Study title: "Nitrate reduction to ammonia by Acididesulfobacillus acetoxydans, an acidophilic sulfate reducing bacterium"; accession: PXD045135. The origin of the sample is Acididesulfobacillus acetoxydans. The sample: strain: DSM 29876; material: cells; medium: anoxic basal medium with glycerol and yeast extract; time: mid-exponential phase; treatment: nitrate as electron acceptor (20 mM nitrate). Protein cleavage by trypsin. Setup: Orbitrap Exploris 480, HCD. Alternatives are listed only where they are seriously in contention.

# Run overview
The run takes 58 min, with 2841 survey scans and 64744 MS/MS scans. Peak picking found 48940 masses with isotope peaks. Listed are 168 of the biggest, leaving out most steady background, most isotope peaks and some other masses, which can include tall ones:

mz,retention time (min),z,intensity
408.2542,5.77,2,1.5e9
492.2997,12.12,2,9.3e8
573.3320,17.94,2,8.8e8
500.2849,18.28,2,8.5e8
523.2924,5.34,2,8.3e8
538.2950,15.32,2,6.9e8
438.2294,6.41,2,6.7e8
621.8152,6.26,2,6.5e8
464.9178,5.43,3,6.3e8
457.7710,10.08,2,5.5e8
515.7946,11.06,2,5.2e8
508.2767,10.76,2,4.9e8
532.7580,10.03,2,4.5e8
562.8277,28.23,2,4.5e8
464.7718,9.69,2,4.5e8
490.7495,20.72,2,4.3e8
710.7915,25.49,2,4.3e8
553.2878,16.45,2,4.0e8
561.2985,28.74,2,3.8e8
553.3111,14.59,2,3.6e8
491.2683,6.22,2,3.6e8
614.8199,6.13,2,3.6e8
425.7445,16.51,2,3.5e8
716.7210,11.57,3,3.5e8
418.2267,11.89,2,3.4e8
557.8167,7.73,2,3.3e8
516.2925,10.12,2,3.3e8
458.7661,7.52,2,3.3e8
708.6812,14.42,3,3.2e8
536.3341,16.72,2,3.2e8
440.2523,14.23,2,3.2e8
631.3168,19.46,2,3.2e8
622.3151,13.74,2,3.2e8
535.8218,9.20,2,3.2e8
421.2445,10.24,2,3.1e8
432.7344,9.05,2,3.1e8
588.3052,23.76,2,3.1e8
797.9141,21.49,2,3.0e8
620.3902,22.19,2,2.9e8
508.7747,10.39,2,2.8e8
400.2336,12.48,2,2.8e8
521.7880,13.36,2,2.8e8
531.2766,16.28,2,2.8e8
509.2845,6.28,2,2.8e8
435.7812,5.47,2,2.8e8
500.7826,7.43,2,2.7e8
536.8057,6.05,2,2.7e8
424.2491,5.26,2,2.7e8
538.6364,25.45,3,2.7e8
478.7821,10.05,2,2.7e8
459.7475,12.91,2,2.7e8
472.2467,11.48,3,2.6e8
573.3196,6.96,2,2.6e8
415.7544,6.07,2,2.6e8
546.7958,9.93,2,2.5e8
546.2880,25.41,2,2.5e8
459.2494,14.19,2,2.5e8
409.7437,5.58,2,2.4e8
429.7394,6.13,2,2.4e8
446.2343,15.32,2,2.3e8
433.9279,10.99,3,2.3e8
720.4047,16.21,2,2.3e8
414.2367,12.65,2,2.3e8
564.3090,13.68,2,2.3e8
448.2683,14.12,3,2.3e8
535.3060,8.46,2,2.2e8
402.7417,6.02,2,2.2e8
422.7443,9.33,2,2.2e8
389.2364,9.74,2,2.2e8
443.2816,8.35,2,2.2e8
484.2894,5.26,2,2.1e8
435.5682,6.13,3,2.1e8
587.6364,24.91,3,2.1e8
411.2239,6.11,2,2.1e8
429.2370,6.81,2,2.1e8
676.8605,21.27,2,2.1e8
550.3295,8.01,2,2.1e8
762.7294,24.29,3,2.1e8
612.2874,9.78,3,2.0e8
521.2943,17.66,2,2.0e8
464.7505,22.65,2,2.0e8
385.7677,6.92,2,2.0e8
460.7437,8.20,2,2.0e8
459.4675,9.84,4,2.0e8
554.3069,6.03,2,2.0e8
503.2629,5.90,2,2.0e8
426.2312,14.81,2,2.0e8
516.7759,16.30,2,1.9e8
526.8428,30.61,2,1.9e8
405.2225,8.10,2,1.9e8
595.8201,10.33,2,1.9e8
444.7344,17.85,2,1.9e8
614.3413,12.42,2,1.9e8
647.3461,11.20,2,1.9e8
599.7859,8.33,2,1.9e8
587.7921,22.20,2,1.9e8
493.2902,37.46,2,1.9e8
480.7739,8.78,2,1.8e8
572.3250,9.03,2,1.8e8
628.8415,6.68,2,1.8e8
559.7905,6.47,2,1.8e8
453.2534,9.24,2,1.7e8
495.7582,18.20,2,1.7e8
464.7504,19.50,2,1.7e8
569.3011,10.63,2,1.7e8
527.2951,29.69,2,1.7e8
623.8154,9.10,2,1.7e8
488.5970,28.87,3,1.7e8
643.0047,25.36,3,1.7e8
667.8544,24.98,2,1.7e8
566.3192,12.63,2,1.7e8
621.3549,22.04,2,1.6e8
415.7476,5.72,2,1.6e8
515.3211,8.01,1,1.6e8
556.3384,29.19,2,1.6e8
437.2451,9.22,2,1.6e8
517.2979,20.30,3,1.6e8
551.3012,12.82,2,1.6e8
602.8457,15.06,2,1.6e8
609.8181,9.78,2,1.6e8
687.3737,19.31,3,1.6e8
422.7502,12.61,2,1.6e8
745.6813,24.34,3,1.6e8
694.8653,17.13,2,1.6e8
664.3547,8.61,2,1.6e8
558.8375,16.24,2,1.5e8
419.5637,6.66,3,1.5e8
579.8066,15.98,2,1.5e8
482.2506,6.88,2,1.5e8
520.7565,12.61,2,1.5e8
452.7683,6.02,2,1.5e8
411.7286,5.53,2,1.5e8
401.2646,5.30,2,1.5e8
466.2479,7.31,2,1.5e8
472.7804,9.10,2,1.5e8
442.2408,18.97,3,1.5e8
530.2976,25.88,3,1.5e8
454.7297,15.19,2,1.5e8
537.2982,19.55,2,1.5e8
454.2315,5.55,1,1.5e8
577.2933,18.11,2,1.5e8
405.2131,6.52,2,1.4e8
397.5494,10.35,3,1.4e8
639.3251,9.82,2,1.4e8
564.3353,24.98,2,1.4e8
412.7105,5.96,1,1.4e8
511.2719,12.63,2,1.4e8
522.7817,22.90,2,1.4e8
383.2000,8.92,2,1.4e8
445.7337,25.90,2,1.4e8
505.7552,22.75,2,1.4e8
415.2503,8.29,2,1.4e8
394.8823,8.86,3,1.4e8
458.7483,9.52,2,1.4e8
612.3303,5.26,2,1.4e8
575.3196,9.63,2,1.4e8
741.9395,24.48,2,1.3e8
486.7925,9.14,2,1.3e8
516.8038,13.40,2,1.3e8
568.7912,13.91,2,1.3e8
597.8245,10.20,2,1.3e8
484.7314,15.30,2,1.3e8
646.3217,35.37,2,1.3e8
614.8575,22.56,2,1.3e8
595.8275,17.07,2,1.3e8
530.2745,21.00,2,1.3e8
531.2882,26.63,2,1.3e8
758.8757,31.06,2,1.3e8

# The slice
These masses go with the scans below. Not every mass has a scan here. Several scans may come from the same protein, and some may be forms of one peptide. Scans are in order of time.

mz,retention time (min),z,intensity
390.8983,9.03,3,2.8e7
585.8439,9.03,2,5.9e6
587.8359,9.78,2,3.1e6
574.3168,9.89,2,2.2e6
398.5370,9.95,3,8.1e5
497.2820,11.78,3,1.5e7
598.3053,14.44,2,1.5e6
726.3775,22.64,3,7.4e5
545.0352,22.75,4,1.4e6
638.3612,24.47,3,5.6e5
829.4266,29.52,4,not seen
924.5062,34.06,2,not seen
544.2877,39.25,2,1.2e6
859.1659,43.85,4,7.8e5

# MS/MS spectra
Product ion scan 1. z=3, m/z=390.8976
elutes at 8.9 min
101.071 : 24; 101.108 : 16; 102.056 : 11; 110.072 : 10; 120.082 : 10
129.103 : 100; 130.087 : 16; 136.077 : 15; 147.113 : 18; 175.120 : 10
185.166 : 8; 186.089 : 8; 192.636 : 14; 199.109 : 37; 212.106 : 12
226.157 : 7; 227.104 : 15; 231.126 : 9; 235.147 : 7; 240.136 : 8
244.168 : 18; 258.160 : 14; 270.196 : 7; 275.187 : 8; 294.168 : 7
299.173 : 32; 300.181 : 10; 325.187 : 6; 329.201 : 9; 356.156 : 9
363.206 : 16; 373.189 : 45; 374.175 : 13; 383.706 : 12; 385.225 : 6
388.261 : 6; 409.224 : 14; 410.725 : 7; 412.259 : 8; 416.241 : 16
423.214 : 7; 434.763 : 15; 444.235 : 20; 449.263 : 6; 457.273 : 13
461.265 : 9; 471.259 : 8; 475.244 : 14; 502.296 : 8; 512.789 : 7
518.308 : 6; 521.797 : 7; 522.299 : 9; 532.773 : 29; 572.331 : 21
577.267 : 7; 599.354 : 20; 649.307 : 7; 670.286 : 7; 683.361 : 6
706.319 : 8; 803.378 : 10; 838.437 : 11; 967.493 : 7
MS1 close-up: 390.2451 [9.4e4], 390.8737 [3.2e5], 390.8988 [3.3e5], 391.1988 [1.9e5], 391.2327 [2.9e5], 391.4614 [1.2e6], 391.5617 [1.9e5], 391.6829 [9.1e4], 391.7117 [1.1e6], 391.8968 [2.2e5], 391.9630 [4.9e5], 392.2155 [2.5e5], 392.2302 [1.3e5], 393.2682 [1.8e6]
ID: RTWKPNLQK (almost certain, 99%)
Ion assignments: Imm-Q (101.071); Imm-K (101.108); y1-H2O (129.103); y1-NH3 (130.087); y1 (147.113); b2 (258.160); y5^2+ (300.181); int. PNL (325.187); b6-NH3^2+ (383.706); precursor-NH3^3+ (385.225); y3 (388.261); a3 (416.241); b3 (444.235); y7^2+ (457.273); y4 (502.296); b8^2+ (512.789); b4 (572.331); y5 (599.354)

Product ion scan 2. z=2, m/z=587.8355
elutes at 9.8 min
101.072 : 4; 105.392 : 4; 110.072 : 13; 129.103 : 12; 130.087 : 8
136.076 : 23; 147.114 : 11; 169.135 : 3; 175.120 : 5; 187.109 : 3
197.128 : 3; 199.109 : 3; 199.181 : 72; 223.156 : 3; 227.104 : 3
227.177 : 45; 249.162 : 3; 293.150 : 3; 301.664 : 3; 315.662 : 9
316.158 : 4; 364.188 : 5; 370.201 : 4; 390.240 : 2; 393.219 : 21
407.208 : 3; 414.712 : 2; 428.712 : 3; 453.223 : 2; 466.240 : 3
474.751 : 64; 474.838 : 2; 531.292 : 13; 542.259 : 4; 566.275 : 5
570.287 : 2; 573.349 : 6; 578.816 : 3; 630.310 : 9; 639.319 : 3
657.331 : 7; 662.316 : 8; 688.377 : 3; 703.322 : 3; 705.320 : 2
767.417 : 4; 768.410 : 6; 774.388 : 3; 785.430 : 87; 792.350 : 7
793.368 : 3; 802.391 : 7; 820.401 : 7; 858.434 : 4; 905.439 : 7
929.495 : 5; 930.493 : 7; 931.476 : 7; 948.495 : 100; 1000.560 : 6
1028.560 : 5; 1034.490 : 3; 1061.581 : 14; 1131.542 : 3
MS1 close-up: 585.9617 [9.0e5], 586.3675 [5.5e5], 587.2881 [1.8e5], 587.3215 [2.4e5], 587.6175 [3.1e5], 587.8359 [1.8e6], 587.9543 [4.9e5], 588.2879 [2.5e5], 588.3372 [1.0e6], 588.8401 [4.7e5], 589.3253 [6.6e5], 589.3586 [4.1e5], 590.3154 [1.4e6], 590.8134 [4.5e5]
ID: IIYPDRGNVK (almost certain, 99%)
Ion assignments: y1-H2O (129.103); y1-NH3 (130.087); Imm-Y (136.076); y1 (147.114); a2 (199.181); b2 (227.177); b3 (390.240); y7^2+ (393.219); y8-NH3^2+ (466.240); y8^2+ (474.751); y9^2+ (531.292); y5 (573.349); y6 (688.377); y7-H2O (767.417); y7-NH3 (768.410); y7 (785.430); b8 (929.495); y8-H2O (930.493); y8-NH3 (931.476); y8 (948.495); a9 (1000.560); b9 (1028.560); y9 (1061.581)
Another precursor seems to contribute: HLHQNPELSYHEEK/3 at m/z 587.62, with y4 (542.259); b5 (630.310); y5 (705.320); y7 (905.439); y8 (1034.490); y9 (1131.542)

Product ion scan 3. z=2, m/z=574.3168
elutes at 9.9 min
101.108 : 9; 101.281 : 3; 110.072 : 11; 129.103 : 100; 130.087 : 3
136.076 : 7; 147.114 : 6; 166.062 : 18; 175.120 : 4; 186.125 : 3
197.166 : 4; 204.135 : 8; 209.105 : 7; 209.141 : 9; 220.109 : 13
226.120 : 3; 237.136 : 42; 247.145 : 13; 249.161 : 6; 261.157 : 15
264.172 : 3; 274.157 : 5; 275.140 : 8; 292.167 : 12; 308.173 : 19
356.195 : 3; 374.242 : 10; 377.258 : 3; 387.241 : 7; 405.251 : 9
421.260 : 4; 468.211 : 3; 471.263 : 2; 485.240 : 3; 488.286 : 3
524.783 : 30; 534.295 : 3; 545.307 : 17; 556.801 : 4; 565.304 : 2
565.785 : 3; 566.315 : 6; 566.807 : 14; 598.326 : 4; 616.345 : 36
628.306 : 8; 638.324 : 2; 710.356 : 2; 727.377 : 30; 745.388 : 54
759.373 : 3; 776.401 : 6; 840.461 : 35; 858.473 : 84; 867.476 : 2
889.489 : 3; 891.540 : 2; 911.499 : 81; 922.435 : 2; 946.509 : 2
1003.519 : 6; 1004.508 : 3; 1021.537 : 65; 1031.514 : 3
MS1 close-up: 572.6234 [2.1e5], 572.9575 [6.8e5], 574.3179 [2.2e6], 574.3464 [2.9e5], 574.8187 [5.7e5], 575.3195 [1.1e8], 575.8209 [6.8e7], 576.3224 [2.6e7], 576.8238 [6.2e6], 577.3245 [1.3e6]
ID: VHALVN(-nh3)GTPTR (about even, 60%)
Ion assignments: Imm-H (110.072); y1 (175.120); a2 (209.141); b2 (237.136); b3 (308.173); y3-NH3 (356.195); b4 (421.260); y10^2+ (524.783); y6 (628.306); y7-NH3 (710.356); y7 (727.377); y8 (840.461); y9 (911.499)

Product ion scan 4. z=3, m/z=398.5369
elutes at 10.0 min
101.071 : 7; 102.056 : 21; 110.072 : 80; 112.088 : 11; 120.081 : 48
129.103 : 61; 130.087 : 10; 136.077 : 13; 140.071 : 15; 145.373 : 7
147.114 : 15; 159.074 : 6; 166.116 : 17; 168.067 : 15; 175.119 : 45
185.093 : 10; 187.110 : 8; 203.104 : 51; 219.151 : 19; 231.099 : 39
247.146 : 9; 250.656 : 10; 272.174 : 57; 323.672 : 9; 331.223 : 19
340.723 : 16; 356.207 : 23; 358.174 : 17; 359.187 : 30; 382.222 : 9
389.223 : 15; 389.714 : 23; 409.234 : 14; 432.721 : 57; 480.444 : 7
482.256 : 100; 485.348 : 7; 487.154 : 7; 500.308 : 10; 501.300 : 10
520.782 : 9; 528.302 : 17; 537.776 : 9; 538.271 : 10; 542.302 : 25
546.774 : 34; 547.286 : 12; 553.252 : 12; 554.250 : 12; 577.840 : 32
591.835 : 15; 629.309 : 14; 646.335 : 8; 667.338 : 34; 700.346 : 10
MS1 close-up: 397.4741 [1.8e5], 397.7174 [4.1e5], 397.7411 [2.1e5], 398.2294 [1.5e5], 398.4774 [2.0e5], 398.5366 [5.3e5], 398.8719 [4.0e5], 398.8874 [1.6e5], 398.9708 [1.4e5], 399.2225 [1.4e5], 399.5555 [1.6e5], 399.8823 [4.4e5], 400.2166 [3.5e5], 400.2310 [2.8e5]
ID: TEVFAAEDRR (almost certain, 99%)
Ion assignments: Imm-E (102.056); Imm-R-NH3 (112.088); Imm-F (120.081); y2^2+ (166.116); y1 (175.119); a2 (203.104); int. VF-CO (219.151); b2 (231.099); int. VF (247.146); y5^2+ (323.672); y2 (331.223); y6^2+ (359.187); int. VFAA (389.223); y7^2+ (432.721); y8^2+ (482.256); y9-H2O^2+ (537.776); y9-NH3^2+ (538.271); y9^2+ (546.774); y5-NH3 (629.309); y5 (646.335); y6-NH3 (700.346)

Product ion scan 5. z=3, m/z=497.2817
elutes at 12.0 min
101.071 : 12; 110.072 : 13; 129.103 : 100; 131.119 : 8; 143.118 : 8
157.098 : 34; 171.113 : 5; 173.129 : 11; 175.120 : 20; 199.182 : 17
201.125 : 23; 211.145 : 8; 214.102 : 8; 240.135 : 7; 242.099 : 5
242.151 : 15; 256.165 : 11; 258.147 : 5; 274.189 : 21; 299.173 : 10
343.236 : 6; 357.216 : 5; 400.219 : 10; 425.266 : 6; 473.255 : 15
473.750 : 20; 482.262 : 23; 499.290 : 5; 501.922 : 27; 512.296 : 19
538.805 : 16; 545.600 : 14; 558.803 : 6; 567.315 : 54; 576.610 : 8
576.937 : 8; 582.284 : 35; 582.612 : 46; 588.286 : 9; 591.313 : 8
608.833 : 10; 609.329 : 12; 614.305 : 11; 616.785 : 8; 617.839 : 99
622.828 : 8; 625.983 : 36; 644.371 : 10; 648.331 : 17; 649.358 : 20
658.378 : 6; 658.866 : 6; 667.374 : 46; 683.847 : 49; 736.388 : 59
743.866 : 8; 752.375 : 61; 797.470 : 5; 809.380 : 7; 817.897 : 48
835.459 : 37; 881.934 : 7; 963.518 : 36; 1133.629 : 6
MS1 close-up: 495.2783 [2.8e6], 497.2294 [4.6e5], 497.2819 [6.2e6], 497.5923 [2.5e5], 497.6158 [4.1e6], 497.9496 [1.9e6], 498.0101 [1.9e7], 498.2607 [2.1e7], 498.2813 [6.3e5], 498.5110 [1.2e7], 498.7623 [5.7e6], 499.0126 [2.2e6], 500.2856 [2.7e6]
ID: GVVTGIQVSHSHIR (almost certain, 99%)
Ion assignments: Imm-Q (101.071); Imm-H (110.072); a2 (129.103); int. GI-CO (143.118); b2 (157.098); int. GI (171.113); int. VT-CO (173.129); y1 (175.120); int. VT (201.125); int. VTG-H2O (240.135); int. IQ (242.151); b3 (256.165); int. VTG (258.147); int. GIQ (299.173); b4 (357.216); int. TGIQ (400.219); y3 (425.266); y8-H2O^2+ (473.255); y8-NH3^2+ (473.750); y8^2+ (482.262); y4 (512.296); y9^2+ (538.805); y10-NH3^2+ (558.803); y10^2+ (567.315); y11-H2O^2+ (608.833); y11-NH3^2+ (609.329); y11^2+ (617.839); y5 (649.358); y12-NH3^2+ (658.866); y12^2+ (667.374); y6 (736.388); y7 (835.459); y8 (963.518); y10 (1133.629)

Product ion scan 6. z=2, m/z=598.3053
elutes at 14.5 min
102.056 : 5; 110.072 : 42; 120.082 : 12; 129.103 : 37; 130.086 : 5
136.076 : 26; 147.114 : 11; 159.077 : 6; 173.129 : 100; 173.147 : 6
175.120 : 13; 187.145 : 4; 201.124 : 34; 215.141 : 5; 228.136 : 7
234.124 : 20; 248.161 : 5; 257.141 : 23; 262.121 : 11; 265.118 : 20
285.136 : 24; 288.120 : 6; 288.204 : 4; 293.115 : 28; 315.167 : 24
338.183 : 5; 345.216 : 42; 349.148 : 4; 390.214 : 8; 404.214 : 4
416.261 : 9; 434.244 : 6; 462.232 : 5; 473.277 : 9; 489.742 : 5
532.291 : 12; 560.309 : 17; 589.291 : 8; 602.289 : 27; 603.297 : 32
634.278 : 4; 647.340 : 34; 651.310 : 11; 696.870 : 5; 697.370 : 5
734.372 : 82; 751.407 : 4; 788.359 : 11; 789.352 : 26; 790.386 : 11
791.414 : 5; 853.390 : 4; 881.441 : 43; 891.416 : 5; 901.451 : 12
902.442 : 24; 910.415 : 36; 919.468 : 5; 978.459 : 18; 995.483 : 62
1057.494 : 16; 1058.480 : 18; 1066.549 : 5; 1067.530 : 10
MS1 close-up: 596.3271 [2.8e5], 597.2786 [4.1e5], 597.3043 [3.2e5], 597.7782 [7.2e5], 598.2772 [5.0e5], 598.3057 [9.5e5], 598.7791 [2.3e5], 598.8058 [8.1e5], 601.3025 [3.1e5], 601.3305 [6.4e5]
ID: SLNFSSSGAPTK (almost certain, 99%)
Ion assignments: Imm-F (120.082); y1-H2O (129.103); y1-NH3 (130.086); y1 (147.114); a2 (173.129); b2 (201.124); int. LN (228.136); int. NF-CO (234.124); y2 (248.161); int. NF (262.121); b3 (315.167); y3 (345.216); a4 (434.244); b4 (462.232); y5 (473.277); y6 (560.309); precursor-H2O^2+ (589.291); y7 (647.340); y8 (734.372); y9 (881.441); y10-NH3 (978.459); y10 (995.483)

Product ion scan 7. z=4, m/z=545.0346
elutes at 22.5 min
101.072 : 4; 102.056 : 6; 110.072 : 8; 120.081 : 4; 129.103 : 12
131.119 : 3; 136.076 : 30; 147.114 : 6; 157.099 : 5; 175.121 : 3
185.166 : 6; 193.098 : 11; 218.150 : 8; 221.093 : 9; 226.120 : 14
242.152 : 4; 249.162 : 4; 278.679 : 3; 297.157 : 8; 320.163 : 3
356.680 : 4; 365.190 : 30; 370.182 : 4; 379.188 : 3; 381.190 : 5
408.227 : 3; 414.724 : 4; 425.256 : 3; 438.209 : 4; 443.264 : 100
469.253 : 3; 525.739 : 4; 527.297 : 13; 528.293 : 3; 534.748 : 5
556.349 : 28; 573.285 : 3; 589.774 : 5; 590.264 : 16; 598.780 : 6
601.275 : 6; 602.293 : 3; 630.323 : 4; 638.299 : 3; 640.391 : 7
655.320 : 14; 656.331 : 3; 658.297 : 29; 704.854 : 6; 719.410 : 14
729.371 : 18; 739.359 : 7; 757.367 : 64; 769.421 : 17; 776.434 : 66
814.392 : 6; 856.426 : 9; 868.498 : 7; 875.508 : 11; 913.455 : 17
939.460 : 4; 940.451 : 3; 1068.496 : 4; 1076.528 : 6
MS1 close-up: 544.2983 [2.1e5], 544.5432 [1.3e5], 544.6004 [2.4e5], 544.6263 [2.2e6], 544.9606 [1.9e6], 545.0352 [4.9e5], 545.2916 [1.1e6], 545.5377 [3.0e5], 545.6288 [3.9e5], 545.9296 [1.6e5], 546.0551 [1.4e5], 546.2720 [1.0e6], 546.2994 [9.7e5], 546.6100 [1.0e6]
ID: LREQLEVLQEGFEHNHAK (almost certain, 99%)
Ion assignments: Imm-Q (101.072); Imm-E (102.056); Imm-H (110.072); Imm-F (120.081); y1-H2O (129.103); y1 (147.114); y2 (218.150); y4 (469.253); y9-H2O^2+ (525.739); b4 (527.297); y9^2+ (534.748); y10-H2O^2+ (589.774); y10-NH3^2+ (590.264); y10^2+ (598.780); y11^2+ (655.320); y12^2+ (704.854); b6 (769.421); b7 (868.498); y8 (939.460); y9 (1068.496)
Another precursor seems to contribute: GSVHGYGVVGYLPQAK/3 at m/z 544.63, with b4 (381.190); b5 (438.209); y4 (443.264); y5 (556.349); b6 (601.275); b7 (658.297); y6 (719.410); b8 (757.367); y7 (776.434); y8 (875.508); b10 (913.455); b11 (1076.528)

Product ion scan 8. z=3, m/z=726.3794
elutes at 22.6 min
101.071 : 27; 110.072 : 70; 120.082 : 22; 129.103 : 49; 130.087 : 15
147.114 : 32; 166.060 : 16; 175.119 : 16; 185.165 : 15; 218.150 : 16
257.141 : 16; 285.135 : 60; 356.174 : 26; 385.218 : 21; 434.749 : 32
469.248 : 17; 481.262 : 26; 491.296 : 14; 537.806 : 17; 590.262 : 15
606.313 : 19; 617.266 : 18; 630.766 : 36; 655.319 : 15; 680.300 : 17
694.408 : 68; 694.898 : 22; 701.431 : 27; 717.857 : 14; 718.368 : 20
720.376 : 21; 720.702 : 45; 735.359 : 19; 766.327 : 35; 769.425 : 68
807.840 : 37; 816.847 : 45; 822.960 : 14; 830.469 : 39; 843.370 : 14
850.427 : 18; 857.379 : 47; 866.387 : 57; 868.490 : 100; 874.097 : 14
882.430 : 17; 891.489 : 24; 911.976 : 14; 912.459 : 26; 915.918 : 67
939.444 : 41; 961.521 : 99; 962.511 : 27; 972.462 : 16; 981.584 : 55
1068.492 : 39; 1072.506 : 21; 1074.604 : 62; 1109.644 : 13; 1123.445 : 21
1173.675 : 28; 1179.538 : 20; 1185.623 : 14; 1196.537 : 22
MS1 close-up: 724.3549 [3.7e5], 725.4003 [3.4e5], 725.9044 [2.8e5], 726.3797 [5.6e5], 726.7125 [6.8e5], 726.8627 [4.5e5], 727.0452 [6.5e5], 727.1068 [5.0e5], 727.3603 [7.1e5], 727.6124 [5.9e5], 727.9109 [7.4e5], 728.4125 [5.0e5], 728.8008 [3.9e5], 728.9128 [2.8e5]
Same neutral mass as scan 7, in a different charge state and at about the same time. The peaks in common include scan 7's b6, b7, y1, y2, y4, y8, y9 and y11^2+.
ID: LREQLEVLQEGFEHNHAK (almost certain, 99%)
Ion assignments: Imm-Q (101.071); Imm-H (110.072); Imm-F (120.082); y1-H2O (129.103); y1-NH3 (130.087); y1 (147.114); y2 (218.150); b6^2+ (385.218); b7^2+ (434.749); y4 (469.248); b8^2+ (491.296); y10-NH3^2+ (590.262); y5 (606.313); y11^2+ (655.319); precursor-H2O^3+ (720.376); precursor-NH3^3+ (720.702); y6 (735.359); b6 (769.425); b7 (868.490); y7 (882.430); b15^2+ (911.976); y8 (939.444); b8 (981.584); y9 (1068.492); b9 (1109.644); y10-NH3 (1179.538); y10 (1196.537)

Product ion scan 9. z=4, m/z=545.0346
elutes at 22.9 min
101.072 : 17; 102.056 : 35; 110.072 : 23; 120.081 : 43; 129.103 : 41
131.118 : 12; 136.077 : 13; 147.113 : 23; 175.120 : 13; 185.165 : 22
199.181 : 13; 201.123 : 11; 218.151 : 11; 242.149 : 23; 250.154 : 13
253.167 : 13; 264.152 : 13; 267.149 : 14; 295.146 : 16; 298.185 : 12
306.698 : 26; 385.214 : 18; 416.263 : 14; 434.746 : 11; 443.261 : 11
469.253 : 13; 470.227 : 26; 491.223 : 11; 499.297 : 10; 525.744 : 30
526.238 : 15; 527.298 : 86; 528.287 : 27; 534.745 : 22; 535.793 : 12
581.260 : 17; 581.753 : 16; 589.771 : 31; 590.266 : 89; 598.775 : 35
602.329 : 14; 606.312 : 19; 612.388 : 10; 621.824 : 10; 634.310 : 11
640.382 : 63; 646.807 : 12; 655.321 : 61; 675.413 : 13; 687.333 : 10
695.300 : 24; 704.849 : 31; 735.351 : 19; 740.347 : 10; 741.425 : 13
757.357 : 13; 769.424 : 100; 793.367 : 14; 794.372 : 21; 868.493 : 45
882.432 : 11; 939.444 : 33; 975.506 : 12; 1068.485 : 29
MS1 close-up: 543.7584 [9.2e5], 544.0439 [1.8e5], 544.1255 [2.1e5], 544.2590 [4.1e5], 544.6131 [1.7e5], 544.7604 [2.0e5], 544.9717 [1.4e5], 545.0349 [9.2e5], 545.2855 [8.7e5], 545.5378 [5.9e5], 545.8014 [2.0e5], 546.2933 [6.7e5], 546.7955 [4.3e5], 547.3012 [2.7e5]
The same precursor as scan 7 and at about the same time. The peaks in common include that scan's y2, y4, y8, y9, y9^2+, y10^2+, y11^2+ and y12^2+.
ID: LREQLEVLQEGFEHNHAK (almost certain, 99%)
Ion assignments: Imm-Q (101.072); Imm-E (102.056); Imm-H (110.072); Imm-F (120.081); y1-H2O (129.103); y1 (147.113); y2-NH3 (201.123); y2 (218.151); int. QL (242.149); b2-NH3 (253.167); b4^2+ (264.152); y5-NH3^2+ (295.146); b6^2+ (385.214); b7^2+ (434.746); y4 (469.253); y8^2+ (470.227); a4 (499.297); y9-H2O^2+ (525.744); y9-NH3^2+ (526.238); b4 (527.298); y9^2+ (534.745); y10-H2O^2+ (589.771); y10-NH3^2+ (590.266); y10^2+ (598.775); y5 (606.312); a5 (612.388); b5 (640.382); y11-NH3^2+ (646.807); y11^2+ (655.321); y12^2+ (704.849); y6 (735.351); a6 (741.425); b6 (769.424); b7 (868.493); y7 (882.432); y8 (939.444); y9 (1068.485)

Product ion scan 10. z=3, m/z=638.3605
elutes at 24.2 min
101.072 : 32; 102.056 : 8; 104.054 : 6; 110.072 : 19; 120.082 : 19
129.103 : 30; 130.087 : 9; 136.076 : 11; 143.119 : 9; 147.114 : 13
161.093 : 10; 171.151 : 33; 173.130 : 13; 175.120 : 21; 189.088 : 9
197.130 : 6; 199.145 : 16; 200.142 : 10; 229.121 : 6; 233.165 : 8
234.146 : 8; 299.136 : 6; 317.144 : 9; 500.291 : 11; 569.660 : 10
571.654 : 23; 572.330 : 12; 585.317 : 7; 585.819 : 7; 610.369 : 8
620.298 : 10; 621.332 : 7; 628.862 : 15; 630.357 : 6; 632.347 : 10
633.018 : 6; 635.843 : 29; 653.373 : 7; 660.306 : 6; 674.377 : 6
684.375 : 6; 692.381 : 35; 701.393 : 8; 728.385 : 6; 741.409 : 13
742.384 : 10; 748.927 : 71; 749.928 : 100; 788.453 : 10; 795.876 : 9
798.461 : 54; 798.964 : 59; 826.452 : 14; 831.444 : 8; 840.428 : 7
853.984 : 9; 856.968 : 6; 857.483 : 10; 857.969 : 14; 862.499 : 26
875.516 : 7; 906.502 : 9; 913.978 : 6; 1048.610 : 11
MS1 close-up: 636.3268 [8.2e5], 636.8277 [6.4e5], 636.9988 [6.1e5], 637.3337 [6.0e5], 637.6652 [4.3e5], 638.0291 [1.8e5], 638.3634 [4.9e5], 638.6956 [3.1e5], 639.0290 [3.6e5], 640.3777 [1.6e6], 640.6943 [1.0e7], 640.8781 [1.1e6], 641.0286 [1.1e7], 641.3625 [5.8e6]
ID: TSQVLLTQEELPERIR selected as M+1 (highly likely, 90%)
Ion assignments: Imm-Q (101.072); Imm-E (102.056); a2 (161.093); y1 (175.120); b2 (189.088); b3-H2O (299.136); b3 (317.144); y9^2+ (585.317); y9^2+ 13C (585.819); precursor-NH3^3+ (632.347); y10^2+ (635.843); y5-NH3 (653.373); y11^2+ (692.381); y12^2+ (748.927); y13^2+ (798.461); y13^2+ 13C (798.964); y14-NH3^2+ (853.984); y14^2+ (862.499)

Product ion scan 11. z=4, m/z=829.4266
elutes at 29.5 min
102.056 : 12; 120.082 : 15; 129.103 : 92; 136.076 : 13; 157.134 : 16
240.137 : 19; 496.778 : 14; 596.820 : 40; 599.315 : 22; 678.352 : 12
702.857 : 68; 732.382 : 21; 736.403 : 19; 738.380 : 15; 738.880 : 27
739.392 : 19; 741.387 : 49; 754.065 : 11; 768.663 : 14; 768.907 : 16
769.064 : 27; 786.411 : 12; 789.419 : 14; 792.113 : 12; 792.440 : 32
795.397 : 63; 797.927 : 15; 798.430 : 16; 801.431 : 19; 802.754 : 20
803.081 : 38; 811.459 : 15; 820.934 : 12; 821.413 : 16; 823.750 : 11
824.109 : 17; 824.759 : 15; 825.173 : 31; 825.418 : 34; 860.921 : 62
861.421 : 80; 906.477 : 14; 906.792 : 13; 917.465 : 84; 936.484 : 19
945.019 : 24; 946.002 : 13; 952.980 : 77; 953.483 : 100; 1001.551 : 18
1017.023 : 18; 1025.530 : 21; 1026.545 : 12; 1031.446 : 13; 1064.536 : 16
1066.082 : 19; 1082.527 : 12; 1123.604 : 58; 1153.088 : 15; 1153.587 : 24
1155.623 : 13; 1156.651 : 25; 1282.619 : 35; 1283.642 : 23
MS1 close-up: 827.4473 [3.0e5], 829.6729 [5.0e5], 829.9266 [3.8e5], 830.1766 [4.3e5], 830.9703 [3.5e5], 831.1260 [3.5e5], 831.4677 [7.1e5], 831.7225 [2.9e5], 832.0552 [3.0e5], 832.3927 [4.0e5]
ID: EDVVRPSLEQEKALMNAPDAENGFFRVPR (highly likely, 90%)
Ion assignments: a1 (102.056); Imm-F (120.082); y8^2+ (496.778); y10^2+ (596.820); b5 (599.315); y18^3+ (678.352); y12^2+ (702.857); b13-H2O^2+ (732.382); y13^2+ (738.380); b13^2+ (741.387); b14-NH3^2+ (789.419); y14^2+ (795.397); b14^2+ (797.927); b14^2+ 13C (798.430); precursor-NH3^4+ (825.173); precursor-NH3^4+ 13C (825.418); y15^2+ (860.921); y15^2+ 13C (861.421); y16^2+ (917.465); y17^2+ (952.980); y17^2+ 13C (953.483); y18^2+ (1017.023); b9 (1025.530); b10 (1153.587); b11 (1282.619)

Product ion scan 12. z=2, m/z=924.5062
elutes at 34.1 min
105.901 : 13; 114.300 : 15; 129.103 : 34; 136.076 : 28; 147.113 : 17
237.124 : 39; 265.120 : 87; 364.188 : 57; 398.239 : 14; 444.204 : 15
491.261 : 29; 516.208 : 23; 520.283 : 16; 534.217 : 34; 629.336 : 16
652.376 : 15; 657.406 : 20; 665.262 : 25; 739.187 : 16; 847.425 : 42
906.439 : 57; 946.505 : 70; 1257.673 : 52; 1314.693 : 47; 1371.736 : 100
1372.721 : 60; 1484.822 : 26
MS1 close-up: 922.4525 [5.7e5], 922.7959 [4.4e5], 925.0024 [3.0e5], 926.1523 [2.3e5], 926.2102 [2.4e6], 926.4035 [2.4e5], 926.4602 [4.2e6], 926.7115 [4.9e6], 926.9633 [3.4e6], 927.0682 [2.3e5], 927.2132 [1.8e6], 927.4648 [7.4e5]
ID: TYVLGGPTLVQDISGATR (highly likely, 90%)
Ion assignments: Imm-Y (136.076); a2 (237.124); b2 (265.120); b3 (364.188); y5 (491.261); y12^2+ (629.336); y8 (847.425); y9 (946.505); y12 (1257.673); y13 (1314.693); y14 (1371.736); y15 (1484.822)

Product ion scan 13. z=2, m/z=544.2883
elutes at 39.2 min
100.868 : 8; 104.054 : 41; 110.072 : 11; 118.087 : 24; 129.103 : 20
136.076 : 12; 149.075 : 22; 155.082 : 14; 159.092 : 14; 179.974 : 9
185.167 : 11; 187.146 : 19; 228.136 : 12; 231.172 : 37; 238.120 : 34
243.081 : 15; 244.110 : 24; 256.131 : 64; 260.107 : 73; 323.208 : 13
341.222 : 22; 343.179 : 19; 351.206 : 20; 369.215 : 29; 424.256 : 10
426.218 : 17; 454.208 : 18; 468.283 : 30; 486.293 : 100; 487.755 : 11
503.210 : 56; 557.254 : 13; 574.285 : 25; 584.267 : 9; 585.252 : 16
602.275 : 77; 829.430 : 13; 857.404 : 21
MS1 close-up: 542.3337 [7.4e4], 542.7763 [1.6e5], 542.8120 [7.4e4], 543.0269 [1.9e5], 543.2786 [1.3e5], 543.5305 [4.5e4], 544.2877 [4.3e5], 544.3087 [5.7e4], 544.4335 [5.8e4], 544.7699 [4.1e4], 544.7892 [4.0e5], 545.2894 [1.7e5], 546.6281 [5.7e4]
ID: MQWGVPGTLV (almost certain, 99%)
Ion assignments: Imm-M (104.054); y1 (118.087); int. PG (155.082); Imm-W (159.092); y2 (231.172); int. PGT-H2O (238.120); b2-NH3 (243.081); int. WG (244.110); int. PGT (256.131); b2 (260.107); int. WGV (343.179); int. PGTL (369.215); y5-H2O (468.283); y5 (486.293); b4 (503.210); a5 (574.285); b5-H2O (584.267); b5-NH3 (585.252); b5 (602.275); b8 (857.404)

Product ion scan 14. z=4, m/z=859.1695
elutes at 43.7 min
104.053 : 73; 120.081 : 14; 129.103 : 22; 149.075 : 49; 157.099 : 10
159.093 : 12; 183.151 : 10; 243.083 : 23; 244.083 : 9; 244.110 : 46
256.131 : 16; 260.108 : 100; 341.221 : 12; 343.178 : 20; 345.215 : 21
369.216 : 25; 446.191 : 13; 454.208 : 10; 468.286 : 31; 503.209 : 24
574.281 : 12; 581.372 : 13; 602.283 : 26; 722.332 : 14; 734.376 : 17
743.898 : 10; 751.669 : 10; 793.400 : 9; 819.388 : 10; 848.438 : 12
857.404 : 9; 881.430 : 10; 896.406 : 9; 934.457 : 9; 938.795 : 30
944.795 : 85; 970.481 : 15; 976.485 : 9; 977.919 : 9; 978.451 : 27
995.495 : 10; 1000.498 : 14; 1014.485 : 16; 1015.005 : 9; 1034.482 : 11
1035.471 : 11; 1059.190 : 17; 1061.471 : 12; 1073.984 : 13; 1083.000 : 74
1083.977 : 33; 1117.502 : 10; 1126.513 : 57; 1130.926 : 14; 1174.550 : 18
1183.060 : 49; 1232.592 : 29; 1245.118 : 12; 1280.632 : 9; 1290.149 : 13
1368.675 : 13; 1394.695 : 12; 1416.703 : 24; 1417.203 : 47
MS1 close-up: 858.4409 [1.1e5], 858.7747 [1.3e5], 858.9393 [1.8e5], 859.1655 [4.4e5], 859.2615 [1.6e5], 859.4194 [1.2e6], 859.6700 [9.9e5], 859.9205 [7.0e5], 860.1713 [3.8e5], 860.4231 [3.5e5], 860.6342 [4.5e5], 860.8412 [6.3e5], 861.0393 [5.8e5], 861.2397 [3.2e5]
Relative to scan 6, the neutral mass is about 2238.05 Da heavier. Recurring here: that scan's y3, y8, y9 and y10.
ID: MQWGVPGTLVLSPIYTSSAPDSLNFSSSGAPTK + a calcium ion in place of two protons (+37.947 Da) (site open) (highly likely, 90%)
Ion assignments: Imm-M (104.053); Imm-F (120.081); y1-H2O (129.103); int. GV (157.099); Imm-W (159.093); b2-NH3 (243.083); int. WG (244.110); int. PGT (256.131); b2 (260.108); int. WGV (343.178); y3 (345.215); int. PGTL (369.216); b3 (446.191); int. PGTLV (468.286); b4 (503.209); int. PGTLVL (581.372); b5 (602.283); y8 (734.376); b8 (857.404); y9 (881.430); y18^2+ (896.406); b9 (970.481); y19^2+ (977.919); y10-NH3 (978.451); y10 (995.495); y20^2+ (1034.482); y21-H2O^2+ (1073.984); y21^2+ (1083.000); y22-H2O^2+ (1117.502); y22^2+ (1126.513); y23-NH3^2+ (1174.550); y23^2+ (1183.060); y24^2+ (1232.592); y25-NH3^2+ (1280.632); y28^2+ (1416.703); y28^2+ 13C (1417.203)

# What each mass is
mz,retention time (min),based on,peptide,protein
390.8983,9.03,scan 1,RTWKPNLQK,rpmB
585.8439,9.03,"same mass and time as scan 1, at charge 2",RTWKPNLQK,rpmB
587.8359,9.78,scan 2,IIYPDRGNVK,ABC transporter (A0A8S0WDU9)
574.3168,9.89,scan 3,VHALVN(-nh3)GTPTR (uncertain),"rpmB, if the peptide is right"
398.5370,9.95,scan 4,TEVFAAEDRR,ABC transporter (A0A8S0WDU9)
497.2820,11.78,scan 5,GVVTGIQVSHSHIR,rpmB
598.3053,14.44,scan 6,SLNFSSSGAPTK,"Carboxypeptidase, regulatory domain protein (A0A8S0XUP0)"
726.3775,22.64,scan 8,LREQLEVLQEGFEHNHAK,Cystathionine beta-lyase protein involved in aluminum resistance (A0A8S0WZG9)
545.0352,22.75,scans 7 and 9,LREQLEVLQEGFEHNHAK,Cystathionine beta-lyase protein involved in aluminum resistance (A0A8S0WZG9)
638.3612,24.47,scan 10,TSQVLLTQEELPERIR selected as M+1,Cystathionine beta-lyase protein involved in aluminum resistance (A0A8S0WZG9)
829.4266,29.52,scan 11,EDVVRPSLEQEKALMNAPDAENGFFRVPR,gatC
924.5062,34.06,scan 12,TYVLGGPTLVQDISGATR,"Carboxypeptidase, regulatory domain protein (A0A8S0XUP0)"
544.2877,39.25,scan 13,MQWGVPGTLV,"Carboxypeptidase, regulatory domain protein (A0A8S0XUP0)"
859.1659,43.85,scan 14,"MQWGVPGTLVLSPIYTSSAPDSLNFSSSGAPTK and a calcium ion in place of two protons (+37.947 Da), position not fixed by the fragments","Carboxypeptidase, regulatory domain protein (A0A8S0XUP0)"

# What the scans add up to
- Scans 1 and 5: 2 peptides of Large ribosomal subunit protein bL28 (rpmB, A0A8S0Y022). These scans cover residues 11-24 and 27-35 of its 63 residues. Scan 3 may belong here too.
- Scans 2 and 4: 2 peptides of ABC transporter (DEACI_0198, A0A8S0WDU9). These scans cover residues 75-84 and 239-248 of its 443 residues.
- Scans 6, 12, 13 and 14: 4 peptides of Carboxypeptidase, regulatory domain protein (DEACI_0243, A0A8S0XUP0). These scans cover residues 203-220 and 458-490 of its 1432 residues.
- Scans 7, 8, 9 and 10: 2 peptides of Cystathionine beta-lyase protein involved in aluminum resistance (DEACI_2612, A0A8S0WZG9). These scans cover residues 2-17 and 27-44 of its 425 residues.